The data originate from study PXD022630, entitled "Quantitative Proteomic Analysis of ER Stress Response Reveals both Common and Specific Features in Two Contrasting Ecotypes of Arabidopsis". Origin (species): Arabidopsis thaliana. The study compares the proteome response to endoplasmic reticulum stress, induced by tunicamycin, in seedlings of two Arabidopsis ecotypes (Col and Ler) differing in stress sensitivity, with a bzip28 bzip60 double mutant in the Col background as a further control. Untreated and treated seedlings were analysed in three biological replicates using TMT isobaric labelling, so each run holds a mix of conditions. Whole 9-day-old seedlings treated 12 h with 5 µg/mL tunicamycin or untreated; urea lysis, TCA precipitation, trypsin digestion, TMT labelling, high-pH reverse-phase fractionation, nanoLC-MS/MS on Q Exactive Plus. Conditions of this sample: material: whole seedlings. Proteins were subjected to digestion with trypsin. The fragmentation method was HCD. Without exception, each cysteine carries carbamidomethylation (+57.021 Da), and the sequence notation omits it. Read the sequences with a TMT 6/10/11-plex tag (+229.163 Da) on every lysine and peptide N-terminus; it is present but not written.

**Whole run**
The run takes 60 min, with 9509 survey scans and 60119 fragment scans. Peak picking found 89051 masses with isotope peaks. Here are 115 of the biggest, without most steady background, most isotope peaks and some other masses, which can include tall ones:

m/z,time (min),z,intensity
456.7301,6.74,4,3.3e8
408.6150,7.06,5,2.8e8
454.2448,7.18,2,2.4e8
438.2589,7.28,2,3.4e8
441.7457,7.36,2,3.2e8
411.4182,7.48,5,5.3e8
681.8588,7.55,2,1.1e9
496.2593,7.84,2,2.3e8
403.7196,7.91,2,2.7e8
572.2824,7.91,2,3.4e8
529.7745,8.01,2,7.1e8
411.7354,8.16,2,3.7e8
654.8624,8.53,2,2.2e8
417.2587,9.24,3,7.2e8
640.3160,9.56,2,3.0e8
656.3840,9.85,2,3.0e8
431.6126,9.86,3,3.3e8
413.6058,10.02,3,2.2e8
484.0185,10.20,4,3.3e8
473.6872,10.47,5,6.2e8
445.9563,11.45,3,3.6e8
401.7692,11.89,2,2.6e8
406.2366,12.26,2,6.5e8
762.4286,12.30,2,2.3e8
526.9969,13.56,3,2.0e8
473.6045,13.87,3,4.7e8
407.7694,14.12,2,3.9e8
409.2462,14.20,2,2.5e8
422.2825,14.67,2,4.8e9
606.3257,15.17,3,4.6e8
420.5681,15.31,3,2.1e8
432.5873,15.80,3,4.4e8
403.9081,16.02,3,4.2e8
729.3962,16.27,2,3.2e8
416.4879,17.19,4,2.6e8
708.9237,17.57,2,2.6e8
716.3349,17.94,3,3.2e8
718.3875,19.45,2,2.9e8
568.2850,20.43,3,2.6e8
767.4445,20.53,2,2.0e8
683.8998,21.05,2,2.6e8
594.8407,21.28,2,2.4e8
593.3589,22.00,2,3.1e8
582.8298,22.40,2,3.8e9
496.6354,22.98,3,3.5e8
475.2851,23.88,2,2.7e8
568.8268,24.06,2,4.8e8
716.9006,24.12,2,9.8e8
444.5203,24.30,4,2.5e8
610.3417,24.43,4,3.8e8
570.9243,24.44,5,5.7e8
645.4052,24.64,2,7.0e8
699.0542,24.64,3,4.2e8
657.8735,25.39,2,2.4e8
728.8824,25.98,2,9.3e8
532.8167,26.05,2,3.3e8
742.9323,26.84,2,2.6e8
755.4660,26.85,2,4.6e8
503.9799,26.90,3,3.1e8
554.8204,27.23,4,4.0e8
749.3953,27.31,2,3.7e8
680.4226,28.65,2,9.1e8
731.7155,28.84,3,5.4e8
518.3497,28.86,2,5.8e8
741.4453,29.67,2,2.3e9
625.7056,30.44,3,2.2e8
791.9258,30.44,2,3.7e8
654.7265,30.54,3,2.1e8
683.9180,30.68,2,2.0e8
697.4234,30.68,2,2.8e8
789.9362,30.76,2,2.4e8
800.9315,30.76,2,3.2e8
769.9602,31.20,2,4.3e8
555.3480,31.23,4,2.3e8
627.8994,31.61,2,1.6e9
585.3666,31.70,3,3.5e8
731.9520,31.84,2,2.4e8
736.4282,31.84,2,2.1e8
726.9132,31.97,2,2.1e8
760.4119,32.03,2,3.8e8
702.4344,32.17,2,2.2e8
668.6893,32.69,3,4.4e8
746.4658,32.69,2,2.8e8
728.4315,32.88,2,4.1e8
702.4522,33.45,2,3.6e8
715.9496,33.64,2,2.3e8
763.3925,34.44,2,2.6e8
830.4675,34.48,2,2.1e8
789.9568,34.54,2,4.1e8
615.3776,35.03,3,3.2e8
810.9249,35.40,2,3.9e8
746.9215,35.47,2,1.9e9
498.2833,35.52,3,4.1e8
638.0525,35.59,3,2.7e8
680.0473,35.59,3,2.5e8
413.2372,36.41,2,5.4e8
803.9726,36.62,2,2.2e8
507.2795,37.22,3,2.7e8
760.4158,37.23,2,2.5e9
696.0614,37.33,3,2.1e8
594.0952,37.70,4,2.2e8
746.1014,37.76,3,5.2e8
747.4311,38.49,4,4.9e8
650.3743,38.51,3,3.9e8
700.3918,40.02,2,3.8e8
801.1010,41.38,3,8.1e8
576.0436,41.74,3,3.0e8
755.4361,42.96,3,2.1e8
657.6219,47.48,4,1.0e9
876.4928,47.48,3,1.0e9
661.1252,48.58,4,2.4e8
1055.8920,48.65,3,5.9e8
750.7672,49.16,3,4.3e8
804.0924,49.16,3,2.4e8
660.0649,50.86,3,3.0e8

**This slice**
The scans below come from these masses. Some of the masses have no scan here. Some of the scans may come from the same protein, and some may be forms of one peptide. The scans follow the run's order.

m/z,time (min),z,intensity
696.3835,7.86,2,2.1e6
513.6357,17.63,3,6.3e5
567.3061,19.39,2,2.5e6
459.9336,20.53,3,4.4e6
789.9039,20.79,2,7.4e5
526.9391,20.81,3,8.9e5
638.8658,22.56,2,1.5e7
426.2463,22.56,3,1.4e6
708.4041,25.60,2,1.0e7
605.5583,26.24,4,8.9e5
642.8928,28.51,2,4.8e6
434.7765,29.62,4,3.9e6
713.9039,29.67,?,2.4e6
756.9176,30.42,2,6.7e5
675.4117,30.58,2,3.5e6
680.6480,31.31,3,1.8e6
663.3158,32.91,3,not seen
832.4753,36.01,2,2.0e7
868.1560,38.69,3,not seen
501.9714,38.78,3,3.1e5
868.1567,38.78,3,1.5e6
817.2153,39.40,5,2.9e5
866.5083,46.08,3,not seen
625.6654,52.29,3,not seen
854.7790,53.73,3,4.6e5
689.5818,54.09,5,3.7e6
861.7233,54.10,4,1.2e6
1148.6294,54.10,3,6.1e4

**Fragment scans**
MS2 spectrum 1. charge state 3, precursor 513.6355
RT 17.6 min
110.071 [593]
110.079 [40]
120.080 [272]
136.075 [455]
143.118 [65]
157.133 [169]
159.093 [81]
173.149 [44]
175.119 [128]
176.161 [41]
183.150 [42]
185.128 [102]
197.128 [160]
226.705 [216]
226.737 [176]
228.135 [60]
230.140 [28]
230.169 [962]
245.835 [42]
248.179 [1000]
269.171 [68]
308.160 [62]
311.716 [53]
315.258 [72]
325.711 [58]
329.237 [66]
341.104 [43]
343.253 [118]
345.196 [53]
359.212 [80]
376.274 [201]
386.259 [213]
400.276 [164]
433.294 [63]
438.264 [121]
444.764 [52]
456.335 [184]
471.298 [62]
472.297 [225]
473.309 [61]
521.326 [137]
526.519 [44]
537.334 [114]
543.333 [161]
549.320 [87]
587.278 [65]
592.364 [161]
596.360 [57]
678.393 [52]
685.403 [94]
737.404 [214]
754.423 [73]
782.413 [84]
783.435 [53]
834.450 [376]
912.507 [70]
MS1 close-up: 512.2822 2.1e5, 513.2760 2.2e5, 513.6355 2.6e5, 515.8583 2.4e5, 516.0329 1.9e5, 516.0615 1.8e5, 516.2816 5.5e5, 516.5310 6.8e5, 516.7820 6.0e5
Best match: unassigned

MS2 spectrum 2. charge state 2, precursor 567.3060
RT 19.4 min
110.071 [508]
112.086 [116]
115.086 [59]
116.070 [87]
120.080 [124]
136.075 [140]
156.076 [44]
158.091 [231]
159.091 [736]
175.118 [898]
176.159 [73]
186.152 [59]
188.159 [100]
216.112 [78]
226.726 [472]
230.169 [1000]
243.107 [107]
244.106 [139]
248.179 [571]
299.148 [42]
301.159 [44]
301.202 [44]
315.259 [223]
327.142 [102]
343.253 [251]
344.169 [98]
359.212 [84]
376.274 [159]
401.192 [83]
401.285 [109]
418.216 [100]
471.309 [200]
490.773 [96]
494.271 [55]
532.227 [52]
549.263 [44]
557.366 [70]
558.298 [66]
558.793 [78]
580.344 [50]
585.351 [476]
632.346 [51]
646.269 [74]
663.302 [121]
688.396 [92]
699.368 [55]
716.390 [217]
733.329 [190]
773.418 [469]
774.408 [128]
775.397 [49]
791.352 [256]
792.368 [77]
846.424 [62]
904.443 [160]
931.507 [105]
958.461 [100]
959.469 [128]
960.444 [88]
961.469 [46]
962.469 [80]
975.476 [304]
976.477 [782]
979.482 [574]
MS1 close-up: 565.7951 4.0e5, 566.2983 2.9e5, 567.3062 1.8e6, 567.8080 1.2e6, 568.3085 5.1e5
Best match: IQNMGWR
Confidence in the match: 0.99
Protein: Photosystem II stability/assembly factor HCF136, chloroplastic (HCF136, O82660)
Explained peaks:
m/z 175.118: y1
m/z 418.216: y3
m/z 549.263: y4
m/z 663.302: y5
m/z 791.352: y6
m/z 343.253: b1
m/z 471.309: b2
m/z 585.351: b3
m/z 716.390: b4
m/z 773.418: b5
m/z 959.469: b6
m/z 158.091: y1-NH3
m/z 344.169: y2-NH3
m/z 401.192: y3-NH3
m/z 532.227: y4-NH3
m/z 646.269: y5-NH3
m/z 699.368: b4-NH3
m/z 315.259: a1
m/z 557.366: a3
m/z 688.396: a4
m/z 558.298: prec-H2O(2+)
m/z 558.793: prec-NH3(2+)
m/z 216.112: internal GW-CO
m/z 243.107: internal QN
m/z 244.106: internal GW
m/z 112.086: Imm-R-NH3
m/z 159.091: Imm-W
m/z 230.169: intact tag
m/z 774.408: b5 iso1
m/z 792.368: y6 iso1

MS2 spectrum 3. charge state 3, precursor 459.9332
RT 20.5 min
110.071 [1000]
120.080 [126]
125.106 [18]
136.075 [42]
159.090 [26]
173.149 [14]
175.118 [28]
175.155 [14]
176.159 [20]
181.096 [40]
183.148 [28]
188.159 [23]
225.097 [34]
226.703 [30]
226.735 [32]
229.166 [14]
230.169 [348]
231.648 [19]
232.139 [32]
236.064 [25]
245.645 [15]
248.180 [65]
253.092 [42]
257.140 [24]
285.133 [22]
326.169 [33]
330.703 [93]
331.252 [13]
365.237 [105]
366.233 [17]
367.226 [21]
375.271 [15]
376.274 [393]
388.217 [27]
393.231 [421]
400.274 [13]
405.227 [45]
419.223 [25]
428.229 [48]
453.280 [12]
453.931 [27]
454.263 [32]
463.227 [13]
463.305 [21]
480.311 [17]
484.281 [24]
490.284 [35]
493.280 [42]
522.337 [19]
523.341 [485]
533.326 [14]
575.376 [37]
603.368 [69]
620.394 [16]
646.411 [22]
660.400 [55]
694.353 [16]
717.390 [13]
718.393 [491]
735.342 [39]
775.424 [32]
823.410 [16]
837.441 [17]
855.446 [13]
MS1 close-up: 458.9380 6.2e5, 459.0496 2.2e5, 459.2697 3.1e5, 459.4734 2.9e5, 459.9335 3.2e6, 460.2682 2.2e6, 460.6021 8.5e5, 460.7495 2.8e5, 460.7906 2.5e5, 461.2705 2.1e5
Best match: YPLDHFK
Confidence in the match: 0.99
Protein: Phosphatidylserine decarboxylase proenzyme 3 (PSD3, A4GNA8)
Explained peaks:
m/z 376.274: y1
m/z 523.341: y2
m/z 660.400: y3
m/z 330.703: y3(2+)
m/z 775.424: y4
m/z 388.217: y4(2+)
m/z 493.280: y6(2+)
m/z 393.231: b1
m/z 490.284: b2
m/z 603.368: b3
m/z 718.393: b4
m/z 855.446: b5
m/z 428.229: b5(2+)
m/z 484.281: y6-H2O(2+)
m/z 837.441: b5-H2O
m/z 419.223: b5-H2O(2+)
m/z 365.237: a1
m/z 575.376: a3
m/z 453.931: prec-H2O(3+)
m/z 454.263: prec-NH3(3+)
m/z 225.097: internal DH-CO
m/z 253.092: internal DH
m/z 257.140: internal HF-CO
m/z 285.133: internal HF
m/z 326.169: internal PLD
m/z 463.227: internal PLDH
m/z 110.071: Imm-H
m/z 120.080: Imm-F
m/z 136.075: Imm-Y
m/z 230.169: intact tag

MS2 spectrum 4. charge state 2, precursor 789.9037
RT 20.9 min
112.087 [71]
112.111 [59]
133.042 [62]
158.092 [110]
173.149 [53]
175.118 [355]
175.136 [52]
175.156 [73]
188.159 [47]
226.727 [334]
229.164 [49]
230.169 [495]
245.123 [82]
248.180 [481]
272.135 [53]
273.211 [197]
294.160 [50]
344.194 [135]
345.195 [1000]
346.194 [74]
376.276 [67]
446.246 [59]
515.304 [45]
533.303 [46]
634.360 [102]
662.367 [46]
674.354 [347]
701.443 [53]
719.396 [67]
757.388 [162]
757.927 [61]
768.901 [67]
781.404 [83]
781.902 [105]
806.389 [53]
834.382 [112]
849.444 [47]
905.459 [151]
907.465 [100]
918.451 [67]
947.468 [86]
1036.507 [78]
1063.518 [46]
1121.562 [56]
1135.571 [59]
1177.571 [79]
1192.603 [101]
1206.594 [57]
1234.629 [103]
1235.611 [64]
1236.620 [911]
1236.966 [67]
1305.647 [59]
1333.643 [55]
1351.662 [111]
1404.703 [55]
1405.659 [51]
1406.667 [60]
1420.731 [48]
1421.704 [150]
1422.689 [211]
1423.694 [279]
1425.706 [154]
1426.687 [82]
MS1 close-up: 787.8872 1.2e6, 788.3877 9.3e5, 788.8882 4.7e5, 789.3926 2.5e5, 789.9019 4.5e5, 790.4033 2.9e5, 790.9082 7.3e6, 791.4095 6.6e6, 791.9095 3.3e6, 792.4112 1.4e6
Best match: DLGFGADASNINR
Confidence in the match: 0.99
Protein: Probable Ufm1-specific protease (At3g48380, Q9STL8)
Explained peaks:
m/z 175.118: y1
m/z 674.354: y6
m/z 1121.562: y11
m/z 1234.629: y12
m/z 345.195: b1
m/z 515.304: b3
m/z 662.367: b4
m/z 719.396: b5
m/z 905.459: b7
m/z 1063.518: b9
m/z 1177.571: b10
m/z 1404.703: b12
m/z 158.092: y1-NH3
m/z 272.135: y2-NH3
m/z 781.404: prec-NH3(2+)
m/z 112.087: Imm-R-NH3
m/z 230.169: intact tag
m/z 346.194: b1 iso1
m/z 781.902: prec-NH3(2+) iso1

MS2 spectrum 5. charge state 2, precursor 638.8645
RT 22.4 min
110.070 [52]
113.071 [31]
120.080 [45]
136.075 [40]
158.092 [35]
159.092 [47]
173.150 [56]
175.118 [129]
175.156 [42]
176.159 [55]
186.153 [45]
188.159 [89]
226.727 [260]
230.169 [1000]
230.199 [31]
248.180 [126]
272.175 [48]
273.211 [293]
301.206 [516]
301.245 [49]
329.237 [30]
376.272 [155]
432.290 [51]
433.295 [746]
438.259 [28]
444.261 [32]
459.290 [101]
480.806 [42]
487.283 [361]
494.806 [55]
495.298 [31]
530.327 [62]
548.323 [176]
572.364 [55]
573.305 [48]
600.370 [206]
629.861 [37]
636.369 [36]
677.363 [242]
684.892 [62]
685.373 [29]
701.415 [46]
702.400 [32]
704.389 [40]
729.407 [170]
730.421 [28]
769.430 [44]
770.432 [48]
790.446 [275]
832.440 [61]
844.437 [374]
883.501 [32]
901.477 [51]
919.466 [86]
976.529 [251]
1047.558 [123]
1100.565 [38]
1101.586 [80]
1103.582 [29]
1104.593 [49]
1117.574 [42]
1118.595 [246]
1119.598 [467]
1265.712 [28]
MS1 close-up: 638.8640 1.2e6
Best match: AWLEDGK
Confidence in the match: 0.99
Protein: Obg-like ATPase 1 (YchF1, Q9SA73)
Explained peaks:
m/z 376.272: y1
m/z 433.295: y2
m/z 548.323: y3
m/z 677.363: y4
m/z 790.446: y5
m/z 976.529: y6
m/z 301.206: b1
m/z 487.283: b2
m/z 600.370: b3
m/z 729.407: b4
m/z 844.437: b5
m/z 273.211: a1
m/z 459.290: a2
m/z 572.364: a3
m/z 701.415: a4
m/z 629.861: prec-H2O(2+)
m/z 159.092: Imm-W
m/z 230.169: intact tag
m/z 730.421: b4 iso1

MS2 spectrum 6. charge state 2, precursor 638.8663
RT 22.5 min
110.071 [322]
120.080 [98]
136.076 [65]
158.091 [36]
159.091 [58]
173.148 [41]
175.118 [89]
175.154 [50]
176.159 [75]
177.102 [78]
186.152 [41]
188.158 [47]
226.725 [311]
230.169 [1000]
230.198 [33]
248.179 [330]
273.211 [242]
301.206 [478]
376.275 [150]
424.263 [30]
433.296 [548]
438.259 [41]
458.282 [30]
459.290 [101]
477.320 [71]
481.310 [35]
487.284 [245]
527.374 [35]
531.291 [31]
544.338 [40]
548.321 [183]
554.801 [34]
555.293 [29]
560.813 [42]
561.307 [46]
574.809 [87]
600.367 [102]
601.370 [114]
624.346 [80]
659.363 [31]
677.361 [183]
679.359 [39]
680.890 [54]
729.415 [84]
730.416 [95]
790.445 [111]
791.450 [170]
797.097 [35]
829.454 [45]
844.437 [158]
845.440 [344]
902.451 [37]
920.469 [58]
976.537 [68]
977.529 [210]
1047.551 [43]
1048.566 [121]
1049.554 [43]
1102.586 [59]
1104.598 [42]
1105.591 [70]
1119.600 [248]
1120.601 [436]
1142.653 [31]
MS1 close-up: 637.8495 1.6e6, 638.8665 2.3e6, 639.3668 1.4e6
The same precursor as scan 5 and at about the same time. Shared peaks include that scan's b4, b5, y1, y2, y3, y4, y5 and y6.
Best match: AWLEDGK
Confidence in the match: 0.99
Protein: Obg-like ATPase 1 (YchF1, Q9SA73)
Explained peaks:
m/z 376.275: y1
m/z 433.296: y2
m/z 548.321: y3
m/z 677.361: y4
m/z 790.445: y5
m/z 976.537: y6
m/z 301.206: b1
m/z 487.284: b2
m/z 600.367: b3
m/z 729.415: b4
m/z 844.437: b5
m/z 531.291: y3-NH3
m/z 659.363: y4-H2O
m/z 273.211: a1
m/z 459.290: a2
m/z 159.091: Imm-W
m/z 230.169: intact tag

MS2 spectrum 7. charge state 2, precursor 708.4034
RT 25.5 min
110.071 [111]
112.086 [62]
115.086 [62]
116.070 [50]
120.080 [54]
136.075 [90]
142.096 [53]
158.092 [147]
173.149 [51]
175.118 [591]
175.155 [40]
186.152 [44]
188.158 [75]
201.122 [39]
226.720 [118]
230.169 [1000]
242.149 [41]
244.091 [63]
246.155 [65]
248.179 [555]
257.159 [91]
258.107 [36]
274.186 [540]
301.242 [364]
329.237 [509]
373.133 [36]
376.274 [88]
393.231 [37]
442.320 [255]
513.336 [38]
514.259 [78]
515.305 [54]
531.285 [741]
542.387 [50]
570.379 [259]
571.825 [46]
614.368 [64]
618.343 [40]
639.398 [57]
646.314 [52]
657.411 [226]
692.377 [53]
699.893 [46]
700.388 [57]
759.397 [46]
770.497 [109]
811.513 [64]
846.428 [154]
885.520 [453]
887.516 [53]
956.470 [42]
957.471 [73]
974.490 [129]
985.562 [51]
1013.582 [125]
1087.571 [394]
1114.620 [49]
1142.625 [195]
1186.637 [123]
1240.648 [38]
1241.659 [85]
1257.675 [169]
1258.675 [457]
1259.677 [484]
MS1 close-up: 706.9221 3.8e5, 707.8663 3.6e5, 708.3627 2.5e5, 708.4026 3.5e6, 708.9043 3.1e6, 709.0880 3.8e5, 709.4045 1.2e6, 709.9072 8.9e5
Best match: VLQSLDQEVR
Confidence in the match: 0.99
Protein: Isoleucine--tRNA ligase, chloroplastic/mitochondrial (OVA2, Q8RXK8)
Explained peaks:
m/z 175.118: y1
m/z 274.186: y2
m/z 531.285: y4
m/z 646.314: y5
m/z 759.397: y6
m/z 846.428: y7
m/z 974.490: y8
m/z 1087.571: y9
m/z 329.237: b1
m/z 442.320: b2
m/z 570.379: b3
m/z 657.411: b4
m/z 770.497: b5
m/z 885.520: b6
m/z 1013.582: b7
m/z 1142.625: b8
m/z 158.092: y1-NH3
m/z 257.159: y2-NH3
m/z 514.259: y4-NH3
m/z 956.470: y8-H2O
m/z 639.398: b4-H2O
m/z 301.242: a1
m/z 542.387: a3
m/z 1114.620: a8
m/z 699.893: prec-NH3(2+)
m/z 201.122: internal SL
m/z 242.149: internal LQ
m/z 244.091: internal DQ
m/z 258.107: internal QE
m/z 373.133: internal DQE
m/z 112.086: Imm-R-NH3
m/z 230.169: intact tag
m/z 700.388: prec-NH3(2+) iso1

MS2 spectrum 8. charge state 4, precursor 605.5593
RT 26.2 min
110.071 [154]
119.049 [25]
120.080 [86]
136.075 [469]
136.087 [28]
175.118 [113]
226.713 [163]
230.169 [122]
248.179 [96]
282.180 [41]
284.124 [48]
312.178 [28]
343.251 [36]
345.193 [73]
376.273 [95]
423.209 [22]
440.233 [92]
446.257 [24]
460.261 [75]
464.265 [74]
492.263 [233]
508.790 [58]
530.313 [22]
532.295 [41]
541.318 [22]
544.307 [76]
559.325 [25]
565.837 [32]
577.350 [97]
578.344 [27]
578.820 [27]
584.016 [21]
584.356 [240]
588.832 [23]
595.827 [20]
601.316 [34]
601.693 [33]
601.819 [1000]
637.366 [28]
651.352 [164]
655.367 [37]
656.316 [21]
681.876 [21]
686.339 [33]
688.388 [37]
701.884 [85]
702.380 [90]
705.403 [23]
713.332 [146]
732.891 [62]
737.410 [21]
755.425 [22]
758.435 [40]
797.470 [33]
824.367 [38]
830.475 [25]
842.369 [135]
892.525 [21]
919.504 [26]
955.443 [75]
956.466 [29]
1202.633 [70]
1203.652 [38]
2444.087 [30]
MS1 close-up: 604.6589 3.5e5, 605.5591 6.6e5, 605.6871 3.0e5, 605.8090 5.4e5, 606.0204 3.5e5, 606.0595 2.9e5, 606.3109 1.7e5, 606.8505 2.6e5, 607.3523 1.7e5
Best match: REGLSFPADVYLEGTDQHR
Confidence in the match: 0.99
Protein: Isoleucine--tRNA ligase, chloroplastic/mitochondrial (OVA2, Q8RXK8)
Explained peaks:
m/z 175.118: y1
m/z 312.178: y2
m/z 440.233: y3
m/z 656.316: y5
m/z 713.332: y6
m/z 842.369: y7
m/z 955.443: y8
m/z 919.504: b6
m/z 460.261: b6(2+)
m/z 508.790: b7(2+)
m/z 544.307: b8(2+)
m/z 1202.633: b9
m/z 601.819: b9(2+)
m/z 651.352: b10(2+)
m/z 732.891: b11(2+)
m/z 423.209: y3-NH3
m/z 755.425: b5-NH3
m/z 284.124: internal PAD
m/z 110.071: Imm-H
m/z 120.080: Imm-F
m/z 136.075: Imm-Y
m/z 230.169: intact tag
m/z 1203.652: b9 iso1

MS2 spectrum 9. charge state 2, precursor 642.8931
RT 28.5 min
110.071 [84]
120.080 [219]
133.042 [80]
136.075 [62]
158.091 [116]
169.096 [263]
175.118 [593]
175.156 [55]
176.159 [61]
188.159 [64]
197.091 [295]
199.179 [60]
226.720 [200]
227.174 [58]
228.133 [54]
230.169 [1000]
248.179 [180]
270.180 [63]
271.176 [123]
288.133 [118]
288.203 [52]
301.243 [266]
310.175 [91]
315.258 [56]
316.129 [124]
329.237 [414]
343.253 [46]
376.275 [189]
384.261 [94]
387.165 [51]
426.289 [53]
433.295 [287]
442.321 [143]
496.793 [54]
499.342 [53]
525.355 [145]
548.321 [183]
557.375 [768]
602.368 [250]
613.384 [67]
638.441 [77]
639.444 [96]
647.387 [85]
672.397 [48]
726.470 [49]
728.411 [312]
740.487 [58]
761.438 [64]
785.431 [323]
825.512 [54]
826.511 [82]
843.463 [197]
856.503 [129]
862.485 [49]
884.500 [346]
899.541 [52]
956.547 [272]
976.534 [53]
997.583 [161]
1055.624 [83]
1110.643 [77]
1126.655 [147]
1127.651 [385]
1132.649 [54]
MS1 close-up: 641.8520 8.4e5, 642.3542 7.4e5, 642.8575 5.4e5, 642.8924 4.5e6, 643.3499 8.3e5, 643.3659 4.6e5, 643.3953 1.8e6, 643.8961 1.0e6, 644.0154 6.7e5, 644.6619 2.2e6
Best match: VLGNDGVLLR
Confidence in the match: 0.99
Protein: Photosystem II stability/assembly factor HCF136, chloroplastic (HCF136, O82660)
Explained peaks:
m/z 175.118: y1
m/z 288.203: y2
m/z 557.375: y5
m/z 672.397: y6
m/z 843.463: y8
m/z 956.547: y9
m/z 329.237: b1
m/z 442.321: b2
m/z 499.342: b3
m/z 613.384: b4
m/z 728.411: b5
m/z 785.431: b6
m/z 884.500: b7
m/z 997.583: b8
m/z 158.091: y1-NH3
m/z 271.176: y2-NH3
m/z 384.261: y3-NH3
m/z 301.243: a1
m/z 856.503: a7
m/z 199.179: internal LL-CO
m/z 227.174: internal LL
m/z 270.180: internal GVL
m/z 230.169: intact tag

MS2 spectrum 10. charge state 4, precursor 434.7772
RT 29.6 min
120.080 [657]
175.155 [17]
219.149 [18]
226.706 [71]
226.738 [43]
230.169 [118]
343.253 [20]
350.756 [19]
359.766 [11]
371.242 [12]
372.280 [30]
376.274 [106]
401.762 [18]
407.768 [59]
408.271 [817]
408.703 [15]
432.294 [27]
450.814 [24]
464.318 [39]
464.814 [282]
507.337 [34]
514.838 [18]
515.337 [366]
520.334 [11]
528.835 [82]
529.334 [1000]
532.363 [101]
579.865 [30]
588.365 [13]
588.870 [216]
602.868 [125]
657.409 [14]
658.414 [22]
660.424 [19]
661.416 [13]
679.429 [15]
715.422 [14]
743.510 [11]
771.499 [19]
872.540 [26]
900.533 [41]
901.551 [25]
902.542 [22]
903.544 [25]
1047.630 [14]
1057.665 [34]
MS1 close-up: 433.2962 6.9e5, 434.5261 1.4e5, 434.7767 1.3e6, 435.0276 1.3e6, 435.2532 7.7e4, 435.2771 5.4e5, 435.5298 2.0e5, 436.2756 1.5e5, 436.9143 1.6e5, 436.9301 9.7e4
Best match: LKDIEFVGK
Confidence in the match: 0.85
Protein: Obg-like ATPase 1 (YchF1, Q9SA73)
Explained peaks:
m/z 376.274: y1
m/z 532.363: y3
m/z 679.429: y4
m/z 343.253: b1
m/z 350.756: b2(2+)
m/z 408.271: b3(2+)
m/z 464.814: b4(2+)
m/z 1057.665: b5
m/z 529.334: b5(2+)
m/z 602.868: b6(2+)
m/z 515.337: y3-NH3
m/z 661.416: y4-H2O
m/z 903.544: y6-H2O
m/z 520.334: b5-H2O(2+)
m/z 715.422: internal KDIE
m/z 120.080: Imm-F
m/z 230.169: intact tag

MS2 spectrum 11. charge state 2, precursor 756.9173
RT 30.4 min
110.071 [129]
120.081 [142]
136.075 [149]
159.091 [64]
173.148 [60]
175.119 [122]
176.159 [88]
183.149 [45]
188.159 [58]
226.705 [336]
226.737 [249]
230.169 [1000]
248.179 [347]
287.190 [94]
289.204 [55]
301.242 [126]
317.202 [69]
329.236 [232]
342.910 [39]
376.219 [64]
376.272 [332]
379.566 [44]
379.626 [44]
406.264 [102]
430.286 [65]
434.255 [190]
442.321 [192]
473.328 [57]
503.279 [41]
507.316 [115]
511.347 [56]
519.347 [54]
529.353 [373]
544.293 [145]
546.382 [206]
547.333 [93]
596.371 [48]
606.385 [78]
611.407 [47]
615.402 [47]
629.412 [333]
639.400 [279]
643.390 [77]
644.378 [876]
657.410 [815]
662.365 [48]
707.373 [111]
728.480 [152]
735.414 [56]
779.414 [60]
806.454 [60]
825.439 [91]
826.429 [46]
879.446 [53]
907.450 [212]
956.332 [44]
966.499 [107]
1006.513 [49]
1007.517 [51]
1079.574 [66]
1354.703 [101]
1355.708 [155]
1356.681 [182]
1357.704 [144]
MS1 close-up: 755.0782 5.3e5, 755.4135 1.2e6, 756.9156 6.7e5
Best match: GFICAEVMK
Confidence in the match: 0.99
Protein: Obg-like ATPase 1 (YchF1, Q9SA73)
Explained peaks:
m/z 376.272: y1
m/z 507.316: y2
m/z 606.385: y3
m/z 735.414: y4
m/z 806.454: y5
m/z 966.499: y6
m/z 1079.574: y7
m/z 287.190: b1
m/z 434.255: b2
m/z 547.333: b3
m/z 707.373: b4
m/z 907.450: b6
m/z 1006.513: b7
m/z 406.264: a2
m/z 519.347: a3
m/z 879.446: a6
m/z 120.081: Imm-F
m/z 230.169: intact tag
m/z 1007.517: b7 iso1

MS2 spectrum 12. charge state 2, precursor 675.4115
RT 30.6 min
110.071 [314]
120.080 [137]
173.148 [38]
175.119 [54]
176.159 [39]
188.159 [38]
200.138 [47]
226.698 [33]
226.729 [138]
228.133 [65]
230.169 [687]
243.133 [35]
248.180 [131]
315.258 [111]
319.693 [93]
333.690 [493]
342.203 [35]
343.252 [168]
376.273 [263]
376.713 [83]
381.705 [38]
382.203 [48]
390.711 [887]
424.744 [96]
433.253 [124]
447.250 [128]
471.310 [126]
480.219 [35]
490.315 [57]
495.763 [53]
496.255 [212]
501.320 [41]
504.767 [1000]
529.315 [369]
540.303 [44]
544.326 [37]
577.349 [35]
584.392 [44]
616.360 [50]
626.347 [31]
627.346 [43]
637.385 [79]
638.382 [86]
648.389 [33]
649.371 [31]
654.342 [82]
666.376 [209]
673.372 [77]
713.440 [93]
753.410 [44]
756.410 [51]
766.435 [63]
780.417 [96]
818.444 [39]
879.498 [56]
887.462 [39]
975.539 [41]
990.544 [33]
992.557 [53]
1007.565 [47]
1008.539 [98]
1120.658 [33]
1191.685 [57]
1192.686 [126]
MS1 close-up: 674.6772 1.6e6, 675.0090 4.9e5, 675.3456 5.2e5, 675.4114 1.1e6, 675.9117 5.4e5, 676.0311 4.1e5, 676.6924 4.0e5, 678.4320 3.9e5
Best match: LQLEFNK
Confidence in the match: 0.99
Protein: Probable transcription factor At5g28040 (At5g28040, F4K5T4)
Explained peaks:
m/z 376.273: y1
m/z 490.315: y2
m/z 637.385: y3
m/z 1007.565: y6
m/z 343.252: b1
m/z 471.310: b2
m/z 584.392: b3
m/z 713.440: b4
m/z 990.544: y6-NH3
m/z 315.258: a1
m/z 120.080: Imm-F
m/z 230.169: intact tag

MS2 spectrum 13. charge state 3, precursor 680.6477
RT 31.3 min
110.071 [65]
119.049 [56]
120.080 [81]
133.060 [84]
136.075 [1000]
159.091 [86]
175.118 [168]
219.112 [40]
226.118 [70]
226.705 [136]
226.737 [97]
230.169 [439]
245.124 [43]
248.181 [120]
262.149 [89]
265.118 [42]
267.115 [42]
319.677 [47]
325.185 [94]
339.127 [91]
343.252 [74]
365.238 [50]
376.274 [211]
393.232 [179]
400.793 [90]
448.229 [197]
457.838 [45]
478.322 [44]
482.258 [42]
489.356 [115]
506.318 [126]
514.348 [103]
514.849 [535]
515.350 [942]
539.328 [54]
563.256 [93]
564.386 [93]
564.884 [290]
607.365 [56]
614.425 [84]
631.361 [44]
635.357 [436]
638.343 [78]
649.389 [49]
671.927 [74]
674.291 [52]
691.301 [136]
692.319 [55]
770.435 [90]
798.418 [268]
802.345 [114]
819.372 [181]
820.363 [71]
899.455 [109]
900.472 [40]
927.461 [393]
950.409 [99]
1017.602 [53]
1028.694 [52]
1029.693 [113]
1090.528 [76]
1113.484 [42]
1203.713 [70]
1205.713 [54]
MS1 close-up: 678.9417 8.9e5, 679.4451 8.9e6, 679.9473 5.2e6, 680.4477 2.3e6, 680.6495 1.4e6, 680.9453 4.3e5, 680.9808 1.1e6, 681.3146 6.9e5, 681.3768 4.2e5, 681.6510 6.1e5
Best match: YIEYEYMQQDWSR
Confidence in the match: 0.99
Protein: Pre-mRNA-processing factor 39-1 (PRP39-1, Q93ZR3)
Explained peaks:
m/z 175.118: y1
m/z 262.149: y2
m/z 448.229: y3
m/z 563.256: y4
m/z 819.372: y6
m/z 950.409: y7
m/z 1113.484: y8
m/z 393.232: b1
m/z 506.318: b2
m/z 635.357: b3
m/z 798.418: b4
m/z 927.461: b5
m/z 1090.528: b6
m/z 245.124: y2-NH3
m/z 674.291: y5-NH3
m/z 802.345: y6-NH3
m/z 365.238: a1
m/z 478.322: a2
m/z 607.365: a3
m/z 770.435: a4
m/z 899.455: a5
m/z 136.075: Imm-Y
m/z 159.091: Imm-W
m/z 230.169: intact tag
m/z 820.363: y6 iso1
m/z 900.472: a5 iso1

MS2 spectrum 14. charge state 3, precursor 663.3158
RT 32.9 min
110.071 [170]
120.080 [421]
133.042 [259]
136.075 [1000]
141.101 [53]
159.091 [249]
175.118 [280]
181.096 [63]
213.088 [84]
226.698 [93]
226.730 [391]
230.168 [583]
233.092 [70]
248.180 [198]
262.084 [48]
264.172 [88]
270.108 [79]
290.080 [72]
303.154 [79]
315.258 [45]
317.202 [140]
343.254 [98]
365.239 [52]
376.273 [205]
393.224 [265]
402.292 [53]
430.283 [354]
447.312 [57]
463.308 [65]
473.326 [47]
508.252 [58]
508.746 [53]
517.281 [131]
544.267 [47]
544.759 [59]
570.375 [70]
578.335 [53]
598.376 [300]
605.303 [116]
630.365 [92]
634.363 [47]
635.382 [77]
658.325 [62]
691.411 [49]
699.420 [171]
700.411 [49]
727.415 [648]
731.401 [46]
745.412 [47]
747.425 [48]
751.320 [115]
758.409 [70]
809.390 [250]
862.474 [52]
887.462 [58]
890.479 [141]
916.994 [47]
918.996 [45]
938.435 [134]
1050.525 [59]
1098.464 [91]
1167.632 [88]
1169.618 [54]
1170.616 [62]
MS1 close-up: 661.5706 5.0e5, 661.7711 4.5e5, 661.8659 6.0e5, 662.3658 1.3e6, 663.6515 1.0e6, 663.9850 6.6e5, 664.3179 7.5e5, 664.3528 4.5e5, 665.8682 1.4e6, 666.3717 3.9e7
Best match: SLPAEYCEFGPDFAR
Confidence in the match: 0.99
Protein: hypothetical protein (AT9943_LOCUS18928, A0A7G2F7P3)
Explained peaks:
m/z 175.118: y1
m/z 393.224: y3
m/z 508.252: y4
m/z 605.303: y5
m/z 303.154: y5(2+)
m/z 809.390: y7
m/z 938.435: y8
m/z 1098.464: y9
m/z 317.202: b1
m/z 430.283: b2
m/z 598.376: b4
m/z 727.415: b5
m/z 890.479: b6
m/z 402.292: a2
m/z 570.375: a4
m/z 699.420: a5
m/z 862.474: a6
m/z 213.088: internal PD
m/z 262.084: internal CE-CO
m/z 270.108: internal GPD
m/z 290.080: internal CE
m/z 120.080: Imm-F
m/z 133.042: Imm-C(cam)
m/z 136.075: Imm-Y
m/z 230.168: intact tag
m/z 700.411: a5 iso1

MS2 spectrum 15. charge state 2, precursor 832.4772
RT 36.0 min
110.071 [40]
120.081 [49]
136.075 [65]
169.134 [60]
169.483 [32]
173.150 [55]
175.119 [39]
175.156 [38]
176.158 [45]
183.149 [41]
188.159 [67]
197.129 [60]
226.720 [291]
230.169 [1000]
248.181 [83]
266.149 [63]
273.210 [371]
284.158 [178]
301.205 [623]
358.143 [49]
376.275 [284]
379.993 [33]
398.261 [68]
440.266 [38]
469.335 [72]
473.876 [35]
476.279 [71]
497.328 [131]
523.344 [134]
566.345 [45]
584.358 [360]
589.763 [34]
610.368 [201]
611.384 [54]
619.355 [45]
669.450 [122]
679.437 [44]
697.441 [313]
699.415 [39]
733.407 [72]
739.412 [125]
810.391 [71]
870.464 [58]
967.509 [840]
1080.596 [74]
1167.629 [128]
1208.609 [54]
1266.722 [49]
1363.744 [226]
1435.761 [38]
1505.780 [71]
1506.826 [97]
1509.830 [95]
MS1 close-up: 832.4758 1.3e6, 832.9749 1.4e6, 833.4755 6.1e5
Best match: APVSLPMESFK
Confidence in the match: 0.99
Protein: Aminoaldehyde dehydrogenase ALDH10A8, chloroplastic (ALDH10A8, Q9S795)
Explained peaks:
m/z 376.275: y1
m/z 523.344: y2
m/z 610.368: y3
m/z 739.412: y4
m/z 870.464: y5
m/z 967.509: y6
m/z 1080.596: y7
m/z 1167.629: y8
m/z 1363.744: y10
m/z 301.205: b1
m/z 398.261: b2
m/z 497.328: b3
m/z 584.358: b4
m/z 697.441: b5
m/z 566.345: b4-H2O
m/z 679.437: b5-H2O
m/z 273.210: a1
m/z 469.335: a3
m/z 669.450: a5
m/z 169.134: internal PV-CO
m/z 197.129: internal PV
m/z 266.149: internal PVS-H2O
m/z 284.158: internal PVS
m/z 358.143: internal PME
m/z 120.081: Imm-F
m/z 230.169: intact tag

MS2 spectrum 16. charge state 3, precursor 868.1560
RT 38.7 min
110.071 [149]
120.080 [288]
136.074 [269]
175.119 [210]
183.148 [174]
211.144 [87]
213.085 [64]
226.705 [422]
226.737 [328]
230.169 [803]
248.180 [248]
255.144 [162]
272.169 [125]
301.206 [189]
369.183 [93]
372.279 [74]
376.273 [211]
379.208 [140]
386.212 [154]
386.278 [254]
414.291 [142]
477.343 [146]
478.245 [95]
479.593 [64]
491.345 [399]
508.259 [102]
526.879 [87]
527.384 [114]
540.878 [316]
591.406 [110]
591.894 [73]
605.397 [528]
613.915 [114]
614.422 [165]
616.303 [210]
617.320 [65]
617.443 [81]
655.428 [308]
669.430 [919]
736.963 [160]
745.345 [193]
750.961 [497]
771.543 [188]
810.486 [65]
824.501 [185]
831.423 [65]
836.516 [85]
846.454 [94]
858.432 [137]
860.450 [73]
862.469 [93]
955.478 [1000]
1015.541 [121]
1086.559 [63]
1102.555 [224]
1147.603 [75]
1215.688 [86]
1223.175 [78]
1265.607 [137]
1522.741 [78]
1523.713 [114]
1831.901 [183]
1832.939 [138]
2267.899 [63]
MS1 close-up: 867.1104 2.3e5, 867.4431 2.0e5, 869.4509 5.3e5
Best match: AIKPLVEQYFPIETENPR
Confidence in the match: 0.99
Protein: At5g12410 (At5g12410, Q94CK1)
Explained peaks:
m/z 175.119: y1
m/z 272.169: y2
m/z 386.212: y3
m/z 616.303: y5
m/z 745.345: y6
m/z 858.432: y7
m/z 955.478: y8
m/z 478.245: y8(2+)
m/z 1102.555: y9
m/z 1265.607: y10
m/z 1522.741: y12
m/z 1831.901: y15
m/z 301.206: b1
m/z 414.291: b2
m/z 771.543: b3
m/z 386.278: b3(2+)
m/z 491.345: b5(2+)
m/z 540.878: b6(2+)
m/z 605.397: b7(2+)
m/z 669.430: b8(2+)
m/z 750.961: b9(2+)
m/z 824.501: b10(2+)
m/z 255.144: y2-NH3
m/z 369.183: y3-NH3
m/z 1086.559: y16-NH3(2+)
m/z 862.469: prec-NH3(3+)
m/z 183.148: internal PL-CO
m/z 211.144: internal PL
m/z 120.080: Imm-F
m/z 136.074: Imm-Y
m/z 230.169: intact tag

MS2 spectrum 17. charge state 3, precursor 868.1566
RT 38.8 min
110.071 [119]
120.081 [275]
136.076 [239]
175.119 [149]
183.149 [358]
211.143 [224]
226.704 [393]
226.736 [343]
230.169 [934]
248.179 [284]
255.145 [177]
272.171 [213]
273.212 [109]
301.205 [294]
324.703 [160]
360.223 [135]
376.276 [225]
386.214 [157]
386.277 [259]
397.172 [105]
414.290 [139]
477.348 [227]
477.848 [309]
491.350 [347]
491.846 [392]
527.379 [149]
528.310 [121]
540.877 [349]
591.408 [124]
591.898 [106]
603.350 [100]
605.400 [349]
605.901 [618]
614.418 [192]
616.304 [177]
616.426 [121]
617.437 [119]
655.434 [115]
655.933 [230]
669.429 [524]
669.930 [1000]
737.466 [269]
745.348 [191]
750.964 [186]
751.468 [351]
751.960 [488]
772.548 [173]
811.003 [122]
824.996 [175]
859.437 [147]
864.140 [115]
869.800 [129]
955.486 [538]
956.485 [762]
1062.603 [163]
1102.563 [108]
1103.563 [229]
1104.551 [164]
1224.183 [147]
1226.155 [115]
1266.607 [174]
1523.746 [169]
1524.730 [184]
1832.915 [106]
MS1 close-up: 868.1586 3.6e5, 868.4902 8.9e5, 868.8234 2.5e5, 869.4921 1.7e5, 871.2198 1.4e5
The same precursor as scan 16 and at about the same time. The peaks in common include scan 16's b9(2+), y1, y2, y3, y5, y6, y8 and y9.
Best match: AIKPLVEQYFPIETENPR
Confidence in the match: 0.99
Protein: At5g12410 (At5g12410, Q94CK1)
Explained peaks:
m/z 175.119: y1
m/z 272.171: y2
m/z 386.214: y3
m/z 616.304: y5
m/z 745.348: y6
m/z 955.486: y8
m/z 1102.563: y9
m/z 301.205: b1
m/z 414.290: b2
m/z 386.277: b3(2+)
m/z 491.350: b5(2+)
m/z 540.877: b6(2+)
m/z 605.400: b7(2+)
m/z 669.429: b8(2+)
m/z 750.964: b9(2+)
m/z 255.145: y2-NH3
m/z 273.212: a1
m/z 120.081: Imm-F
m/z 136.076: Imm-Y
m/z 230.169: intact tag
m/z 491.846: b5(2+) iso1

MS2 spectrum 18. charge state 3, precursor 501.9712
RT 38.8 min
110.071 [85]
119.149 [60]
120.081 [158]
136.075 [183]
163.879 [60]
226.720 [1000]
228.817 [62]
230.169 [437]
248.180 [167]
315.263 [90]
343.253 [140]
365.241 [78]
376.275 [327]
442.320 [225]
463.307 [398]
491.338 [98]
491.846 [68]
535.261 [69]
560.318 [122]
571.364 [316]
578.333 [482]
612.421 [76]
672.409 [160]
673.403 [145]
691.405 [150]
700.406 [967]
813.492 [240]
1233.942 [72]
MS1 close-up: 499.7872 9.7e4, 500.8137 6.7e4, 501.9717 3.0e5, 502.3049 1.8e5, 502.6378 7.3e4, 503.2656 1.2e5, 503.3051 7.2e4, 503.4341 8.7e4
Best match: LVEELIDSK
Confidence in the match: 0.99
Protein: Phosphatidylserine decarboxylase proenzyme 3 (PSD3, A4GNA8) (or a close relative)
Explained peaks:
m/z 376.275: y1
m/z 463.307: y2
m/z 578.333: y3
m/z 343.253: b1
m/z 442.320: b2
m/z 571.364: b3
m/z 700.406: b4
m/z 813.492: b5
m/z 560.318: y3-H2O
m/z 673.403: y4-H2O
m/z 315.263: a1
m/z 672.409: a4
m/z 230.169: intact tag

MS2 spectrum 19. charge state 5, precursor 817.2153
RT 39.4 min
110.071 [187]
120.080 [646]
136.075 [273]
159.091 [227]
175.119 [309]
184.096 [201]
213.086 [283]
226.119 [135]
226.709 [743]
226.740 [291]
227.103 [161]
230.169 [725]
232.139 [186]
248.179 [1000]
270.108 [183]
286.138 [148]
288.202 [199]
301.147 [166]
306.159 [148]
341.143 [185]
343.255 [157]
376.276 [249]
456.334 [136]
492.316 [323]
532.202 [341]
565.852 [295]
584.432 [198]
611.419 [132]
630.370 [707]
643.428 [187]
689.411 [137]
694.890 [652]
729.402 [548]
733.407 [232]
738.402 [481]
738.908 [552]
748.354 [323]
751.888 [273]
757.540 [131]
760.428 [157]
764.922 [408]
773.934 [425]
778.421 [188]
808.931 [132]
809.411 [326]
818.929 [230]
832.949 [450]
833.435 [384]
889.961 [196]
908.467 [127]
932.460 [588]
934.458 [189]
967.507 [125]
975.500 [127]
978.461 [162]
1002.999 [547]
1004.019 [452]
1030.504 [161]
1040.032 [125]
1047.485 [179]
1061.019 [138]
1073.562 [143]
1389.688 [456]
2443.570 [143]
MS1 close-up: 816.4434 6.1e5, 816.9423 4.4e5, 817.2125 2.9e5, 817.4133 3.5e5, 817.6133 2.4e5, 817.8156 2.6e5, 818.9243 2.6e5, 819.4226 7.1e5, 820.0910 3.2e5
Best match: KGLPEFEESAPDGFDPENPYKDPVAMVEMR
Confidence in the match: 0.99
Protein: NADH dehydrogenase [ubiquinone] 1 beta subcomplex subunit 10-A (At1g49140, Q9M9B4) (or a close relative)
Explained peaks:
m/z 175.119: y1
m/z 306.159: y2
m/z 932.460: y8
m/z 1047.485: y9
m/z 832.949: y12(2+)
m/z 889.961: y13(2+)
m/z 1002.999: y15(2+)
m/z 757.540: b3
m/z 492.316: b5(2+)
m/z 565.852: b6(2+)
m/z 630.370: b7(2+)
m/z 694.890: b8(2+)
m/z 738.402: b9(2+)
m/z 773.934: b10(2+)
m/z 908.467: b13(2+)
m/z 729.402: b9-H2O(2+)
m/z 764.922: b10-H2O(2+)
m/z 270.108: internal PDG
m/z 341.143: internal PEN
m/z 532.202: internal PDGFD
m/z 733.407: internal PYKD
m/z 120.080: Imm-F
m/z 136.075: Imm-Y
m/z 230.169: intact tag
m/z 738.908: b9(2+) iso1

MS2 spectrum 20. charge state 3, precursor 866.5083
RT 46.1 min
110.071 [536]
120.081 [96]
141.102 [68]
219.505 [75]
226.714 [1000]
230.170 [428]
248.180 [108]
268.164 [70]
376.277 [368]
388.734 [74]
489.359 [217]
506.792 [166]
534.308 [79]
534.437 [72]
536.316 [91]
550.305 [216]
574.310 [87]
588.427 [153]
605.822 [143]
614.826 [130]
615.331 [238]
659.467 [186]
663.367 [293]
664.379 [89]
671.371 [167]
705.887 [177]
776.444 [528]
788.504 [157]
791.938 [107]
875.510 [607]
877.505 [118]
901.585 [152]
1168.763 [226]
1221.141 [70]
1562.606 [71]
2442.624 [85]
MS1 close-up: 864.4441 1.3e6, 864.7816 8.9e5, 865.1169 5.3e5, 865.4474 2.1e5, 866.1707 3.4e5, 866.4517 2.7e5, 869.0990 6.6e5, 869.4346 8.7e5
Best match: AAYQLVHSEISPGLLEAVIK picked at isotope +1
Confidence in the match: 0.99
Protein: Pre-mRNA-processing factor 39-1 (PRP39-1, Q93ZR3)
Explained peaks:
m/z 376.277: y1
m/z 489.359: y2
m/z 588.427: y3
m/z 659.467: y4
m/z 788.504: y5
m/z 901.585: y6
m/z 1168.763: y9
m/z 663.367: b4
m/z 776.444: b5
m/z 875.510: b6
m/z 506.792: b7(2+)
m/z 550.305: b8(2+)
m/z 614.826: b9(2+)
m/z 671.371: b10(2+)
m/z 791.938: b13(2+)
m/z 605.822: b9-H2O(2+)
m/z 705.887: b11-H2O(2+)
m/z 268.164: internal PGL
m/z 110.071: Imm-H
m/z 230.170: intact tag
m/z 615.331: b9(2+) iso1
m/z 664.379: b4 iso1

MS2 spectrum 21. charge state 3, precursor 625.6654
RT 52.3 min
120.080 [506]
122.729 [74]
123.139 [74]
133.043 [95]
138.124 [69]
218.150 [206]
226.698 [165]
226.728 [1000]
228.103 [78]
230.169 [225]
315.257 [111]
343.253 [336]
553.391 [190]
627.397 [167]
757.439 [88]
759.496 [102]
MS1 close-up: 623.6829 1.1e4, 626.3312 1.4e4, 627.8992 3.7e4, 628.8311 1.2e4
Best match: unidentified

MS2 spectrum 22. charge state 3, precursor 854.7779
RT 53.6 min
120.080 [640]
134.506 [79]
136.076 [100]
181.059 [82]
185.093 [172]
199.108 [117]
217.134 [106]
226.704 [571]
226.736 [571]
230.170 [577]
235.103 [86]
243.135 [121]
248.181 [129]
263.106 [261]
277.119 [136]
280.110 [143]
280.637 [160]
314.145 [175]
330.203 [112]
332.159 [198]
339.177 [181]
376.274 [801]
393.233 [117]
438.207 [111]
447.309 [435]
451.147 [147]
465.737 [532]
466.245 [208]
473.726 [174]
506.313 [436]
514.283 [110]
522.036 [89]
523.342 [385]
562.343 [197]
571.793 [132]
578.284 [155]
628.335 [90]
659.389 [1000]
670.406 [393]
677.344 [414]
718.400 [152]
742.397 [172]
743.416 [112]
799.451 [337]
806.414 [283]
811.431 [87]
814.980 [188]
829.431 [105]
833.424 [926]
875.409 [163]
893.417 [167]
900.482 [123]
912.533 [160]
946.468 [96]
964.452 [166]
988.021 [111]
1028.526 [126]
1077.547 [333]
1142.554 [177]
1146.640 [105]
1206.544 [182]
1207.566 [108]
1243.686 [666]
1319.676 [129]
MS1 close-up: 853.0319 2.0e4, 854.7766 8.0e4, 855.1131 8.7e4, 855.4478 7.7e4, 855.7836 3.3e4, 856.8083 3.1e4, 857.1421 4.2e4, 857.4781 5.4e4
Best match: M[Oxidation]NSVESAQNIPSFLEFFK
Confidence in the match: 0.99
Protein: Phosphatidylserine decarboxylase proenzyme 3 (PSD3, A4GNA8)
Explained peaks:
m/z 376.274: y1
m/z 523.342: y2
m/z 670.406: y3
m/z 799.451: y4
m/z 912.533: y5
m/z 1146.640: y7
m/z 1243.686: y8
m/z 578.284: b3
m/z 677.344: b4
m/z 893.417: b6
m/z 964.452: b7
m/z 1206.544: b9
m/z 506.313: y2-NH3
m/z 514.283: b3-CH4SO
m/z 742.397: b5-CH4SO
m/z 829.431: b6-CH4SO
m/z 875.409: b6-H2O
m/z 1028.526: b8-CH4SO
m/z 1142.554: b9-CH4SO
m/z 314.145: internal AQN
m/z 332.159: internal PSF
m/z 120.080: Imm-F
m/z 230.170: intact tag
m/z 1207.566: b9 iso1
Probably mixed in: YLPDDPFLECFEFPDAK (3+, m/z 854.42): y2 447.309, y3 562.343, y4 659.389, b4 718.400, b5 833.424, b7 1077.547, b9 1319.676

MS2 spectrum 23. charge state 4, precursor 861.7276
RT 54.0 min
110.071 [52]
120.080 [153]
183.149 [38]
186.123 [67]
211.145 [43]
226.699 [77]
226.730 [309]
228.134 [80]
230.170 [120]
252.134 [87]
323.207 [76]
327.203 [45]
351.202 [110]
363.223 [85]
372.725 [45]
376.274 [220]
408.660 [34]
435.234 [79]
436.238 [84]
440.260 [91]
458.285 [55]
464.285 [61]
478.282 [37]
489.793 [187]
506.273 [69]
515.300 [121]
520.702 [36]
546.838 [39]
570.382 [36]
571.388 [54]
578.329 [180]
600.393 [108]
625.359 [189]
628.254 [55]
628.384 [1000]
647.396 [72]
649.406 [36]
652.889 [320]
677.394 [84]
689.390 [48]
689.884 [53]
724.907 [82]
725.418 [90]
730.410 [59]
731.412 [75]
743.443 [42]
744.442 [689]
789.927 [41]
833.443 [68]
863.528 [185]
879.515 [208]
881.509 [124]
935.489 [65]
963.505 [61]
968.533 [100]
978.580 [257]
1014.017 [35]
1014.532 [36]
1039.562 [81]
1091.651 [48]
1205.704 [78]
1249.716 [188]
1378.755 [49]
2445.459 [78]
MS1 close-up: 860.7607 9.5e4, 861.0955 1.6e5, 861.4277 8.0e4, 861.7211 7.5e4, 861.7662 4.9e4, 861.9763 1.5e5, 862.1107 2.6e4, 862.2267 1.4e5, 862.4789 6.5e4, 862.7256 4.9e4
Best match: EVGLPPGVLNVLTGFGSEAGAPLASHPGVDK
Confidence in the match: 0.99
Protein: Aminoaldehyde dehydrogenase ALDH10A8, chloroplastic (ALDH10A8, Q9S795)
Explained peaks:
m/z 376.274: y1
m/z 647.396: y4
m/z 744.442: y5
m/z 372.725: y5(2+)
m/z 881.509: y6
m/z 968.533: y7
m/z 1039.562: y8
m/z 1249.716: y10
m/z 625.359: y10(2+)
m/z 689.390: y12(2+)
m/z 724.907: y13(2+)
m/z 963.505: y18(2+)
m/z 1014.017: y19(2+)
m/z 458.285: b2
m/z 515.300: b3
m/z 628.384: b4
m/z 725.418: b5
m/z 879.515: b7
m/z 978.580: b8
m/z 1091.651: b9
m/z 1205.704: b10
m/z 440.260: b2-H2O
m/z 600.393: a4
m/z 183.149: internal LP-CO
m/z 211.145: internal LP
m/z 228.134: internal LN
m/z 252.134: internal PPG
m/z 327.203: internal VLN
m/z 351.202: internal PPGV
m/z 464.285: internal PPGVL
m/z 506.273: internal PLASH
m/z 578.329: internal PPGVLN
m/z 110.071: Imm-H
m/z 120.080: Imm-F
m/z 230.170: intact tag
m/z 689.884: y12(2+) iso1
m/z 1014.532: y19(2+) iso1

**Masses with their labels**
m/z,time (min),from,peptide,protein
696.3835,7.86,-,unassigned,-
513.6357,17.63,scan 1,unassigned,-
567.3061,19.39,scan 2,IQNMGWR,HCF136
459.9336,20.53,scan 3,YPLDHFK,PSD3
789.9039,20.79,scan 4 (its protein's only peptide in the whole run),DLGFGADASNINR,At3g48380 (rests on one peptide)
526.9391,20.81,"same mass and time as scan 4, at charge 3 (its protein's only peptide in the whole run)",DLGFGADASNINR,At3g48380 (rests on one peptide)
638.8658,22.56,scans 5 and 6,AWLEDGK,YchF1
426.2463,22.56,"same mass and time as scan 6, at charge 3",AWLEDGK,YchF1
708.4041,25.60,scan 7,VLQSLDQEVR,OVA2
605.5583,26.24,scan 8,REGLSFPADVYLEGTDQHR,OVA2
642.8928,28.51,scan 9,VLGNDGVLLR,HCF136
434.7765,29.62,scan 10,LKDIEFVGK,YchF1
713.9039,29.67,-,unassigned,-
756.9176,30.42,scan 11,GFICAEVMK,YchF1
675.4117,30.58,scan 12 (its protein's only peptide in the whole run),LQLEFNK,At5g28040 (rests on one peptide)
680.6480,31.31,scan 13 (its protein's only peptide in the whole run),YIEYEYMQQDWSR,PRP39-1 (rests on one peptide)
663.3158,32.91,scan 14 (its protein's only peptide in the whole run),SLPAEYCEFGPDFAR,hypothetical protein (A0A7G2F7P3) (rests on one peptide)
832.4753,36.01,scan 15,APVSLPMESFK,ALDH10A8
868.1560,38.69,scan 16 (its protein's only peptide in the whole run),AIKPLVEQYFPIETENPR,At5g12410 (Q94CK1) (rests on one peptide)
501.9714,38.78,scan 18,LVEELIDSK,PSD3 (or a close relative)
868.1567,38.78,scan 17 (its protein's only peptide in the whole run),AIKPLVEQYFPIETENPR,At5g12410 (Q94CK1) (rests on one peptide)
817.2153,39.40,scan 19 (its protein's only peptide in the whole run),KGLPEFEESAPDGFDPENPYKDPVAMVEMR,At1g49140 (or a close relative) (rests on one peptide)
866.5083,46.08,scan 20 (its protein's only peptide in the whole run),AAYQLVHSEISPGLLEAVIK picked at isotope +1,PRP39-1 (rests on one peptide)
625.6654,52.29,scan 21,unassigned,-
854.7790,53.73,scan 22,M[Oxidation]NSVESAQNIPSFLEFFK,PSD3
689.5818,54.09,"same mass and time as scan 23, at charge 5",EVGLPPGVLNVLTGFGSEAGAPLASHPGVDK,ALDH10A8
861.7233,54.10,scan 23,EVGLPPGVLNVLTGFGSEAGAPLASHPGVDK,ALDH10A8
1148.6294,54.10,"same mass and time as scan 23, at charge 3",EVGLPPGVLNVLTGFGSEAGAPLASHPGVDK,ALDH10A8

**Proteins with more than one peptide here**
- Scans 2 and 9: 2 peptides of Photosystem II stability/assembly factor HCF136, chloroplastic (HCF136, O82660). These scans cover residues 291-297 and 391-400 of its 403 residues.
- Scans 3, 18 and 22: 3 peptides of Phosphatidylserine decarboxylase proenzyme 3 (PSD3, A4GNA8). These scans cover residues 333-341, 378-395 and 405-411 of its 635 residues. 1 of the peptides could also come from a close relative.
- Scans 5, 6, 10 and 11: 3 peptides of Obg-like ATPase 1 (YchF1, Q9SA73). These scans cover residues 156-164, 193-199 and 340-348 of its 394 residues.
- Scans 7 and 8: 2 peptides of Isoleucine--tRNA ligase, chloroplastic/mitochondrial (OVA2, Q8RXK8). These scans cover residues 203-212 and 670-688 of its 1093 residues.
- Scans 13 and 20: 2 peptides of Pre-mRNA-processing factor 39-1 (PRP39-1, Q93ZR3). These scans cover residues 214-226 and 451-470 of its 768 residues.
- Scans 15 and 23: 2 peptides of Aminoaldehyde dehydrogenase ALDH10A8, chloroplastic (ALDH10A8, Q9S795). These scans cover residues 134-144 and 203-233 of its 501 residues.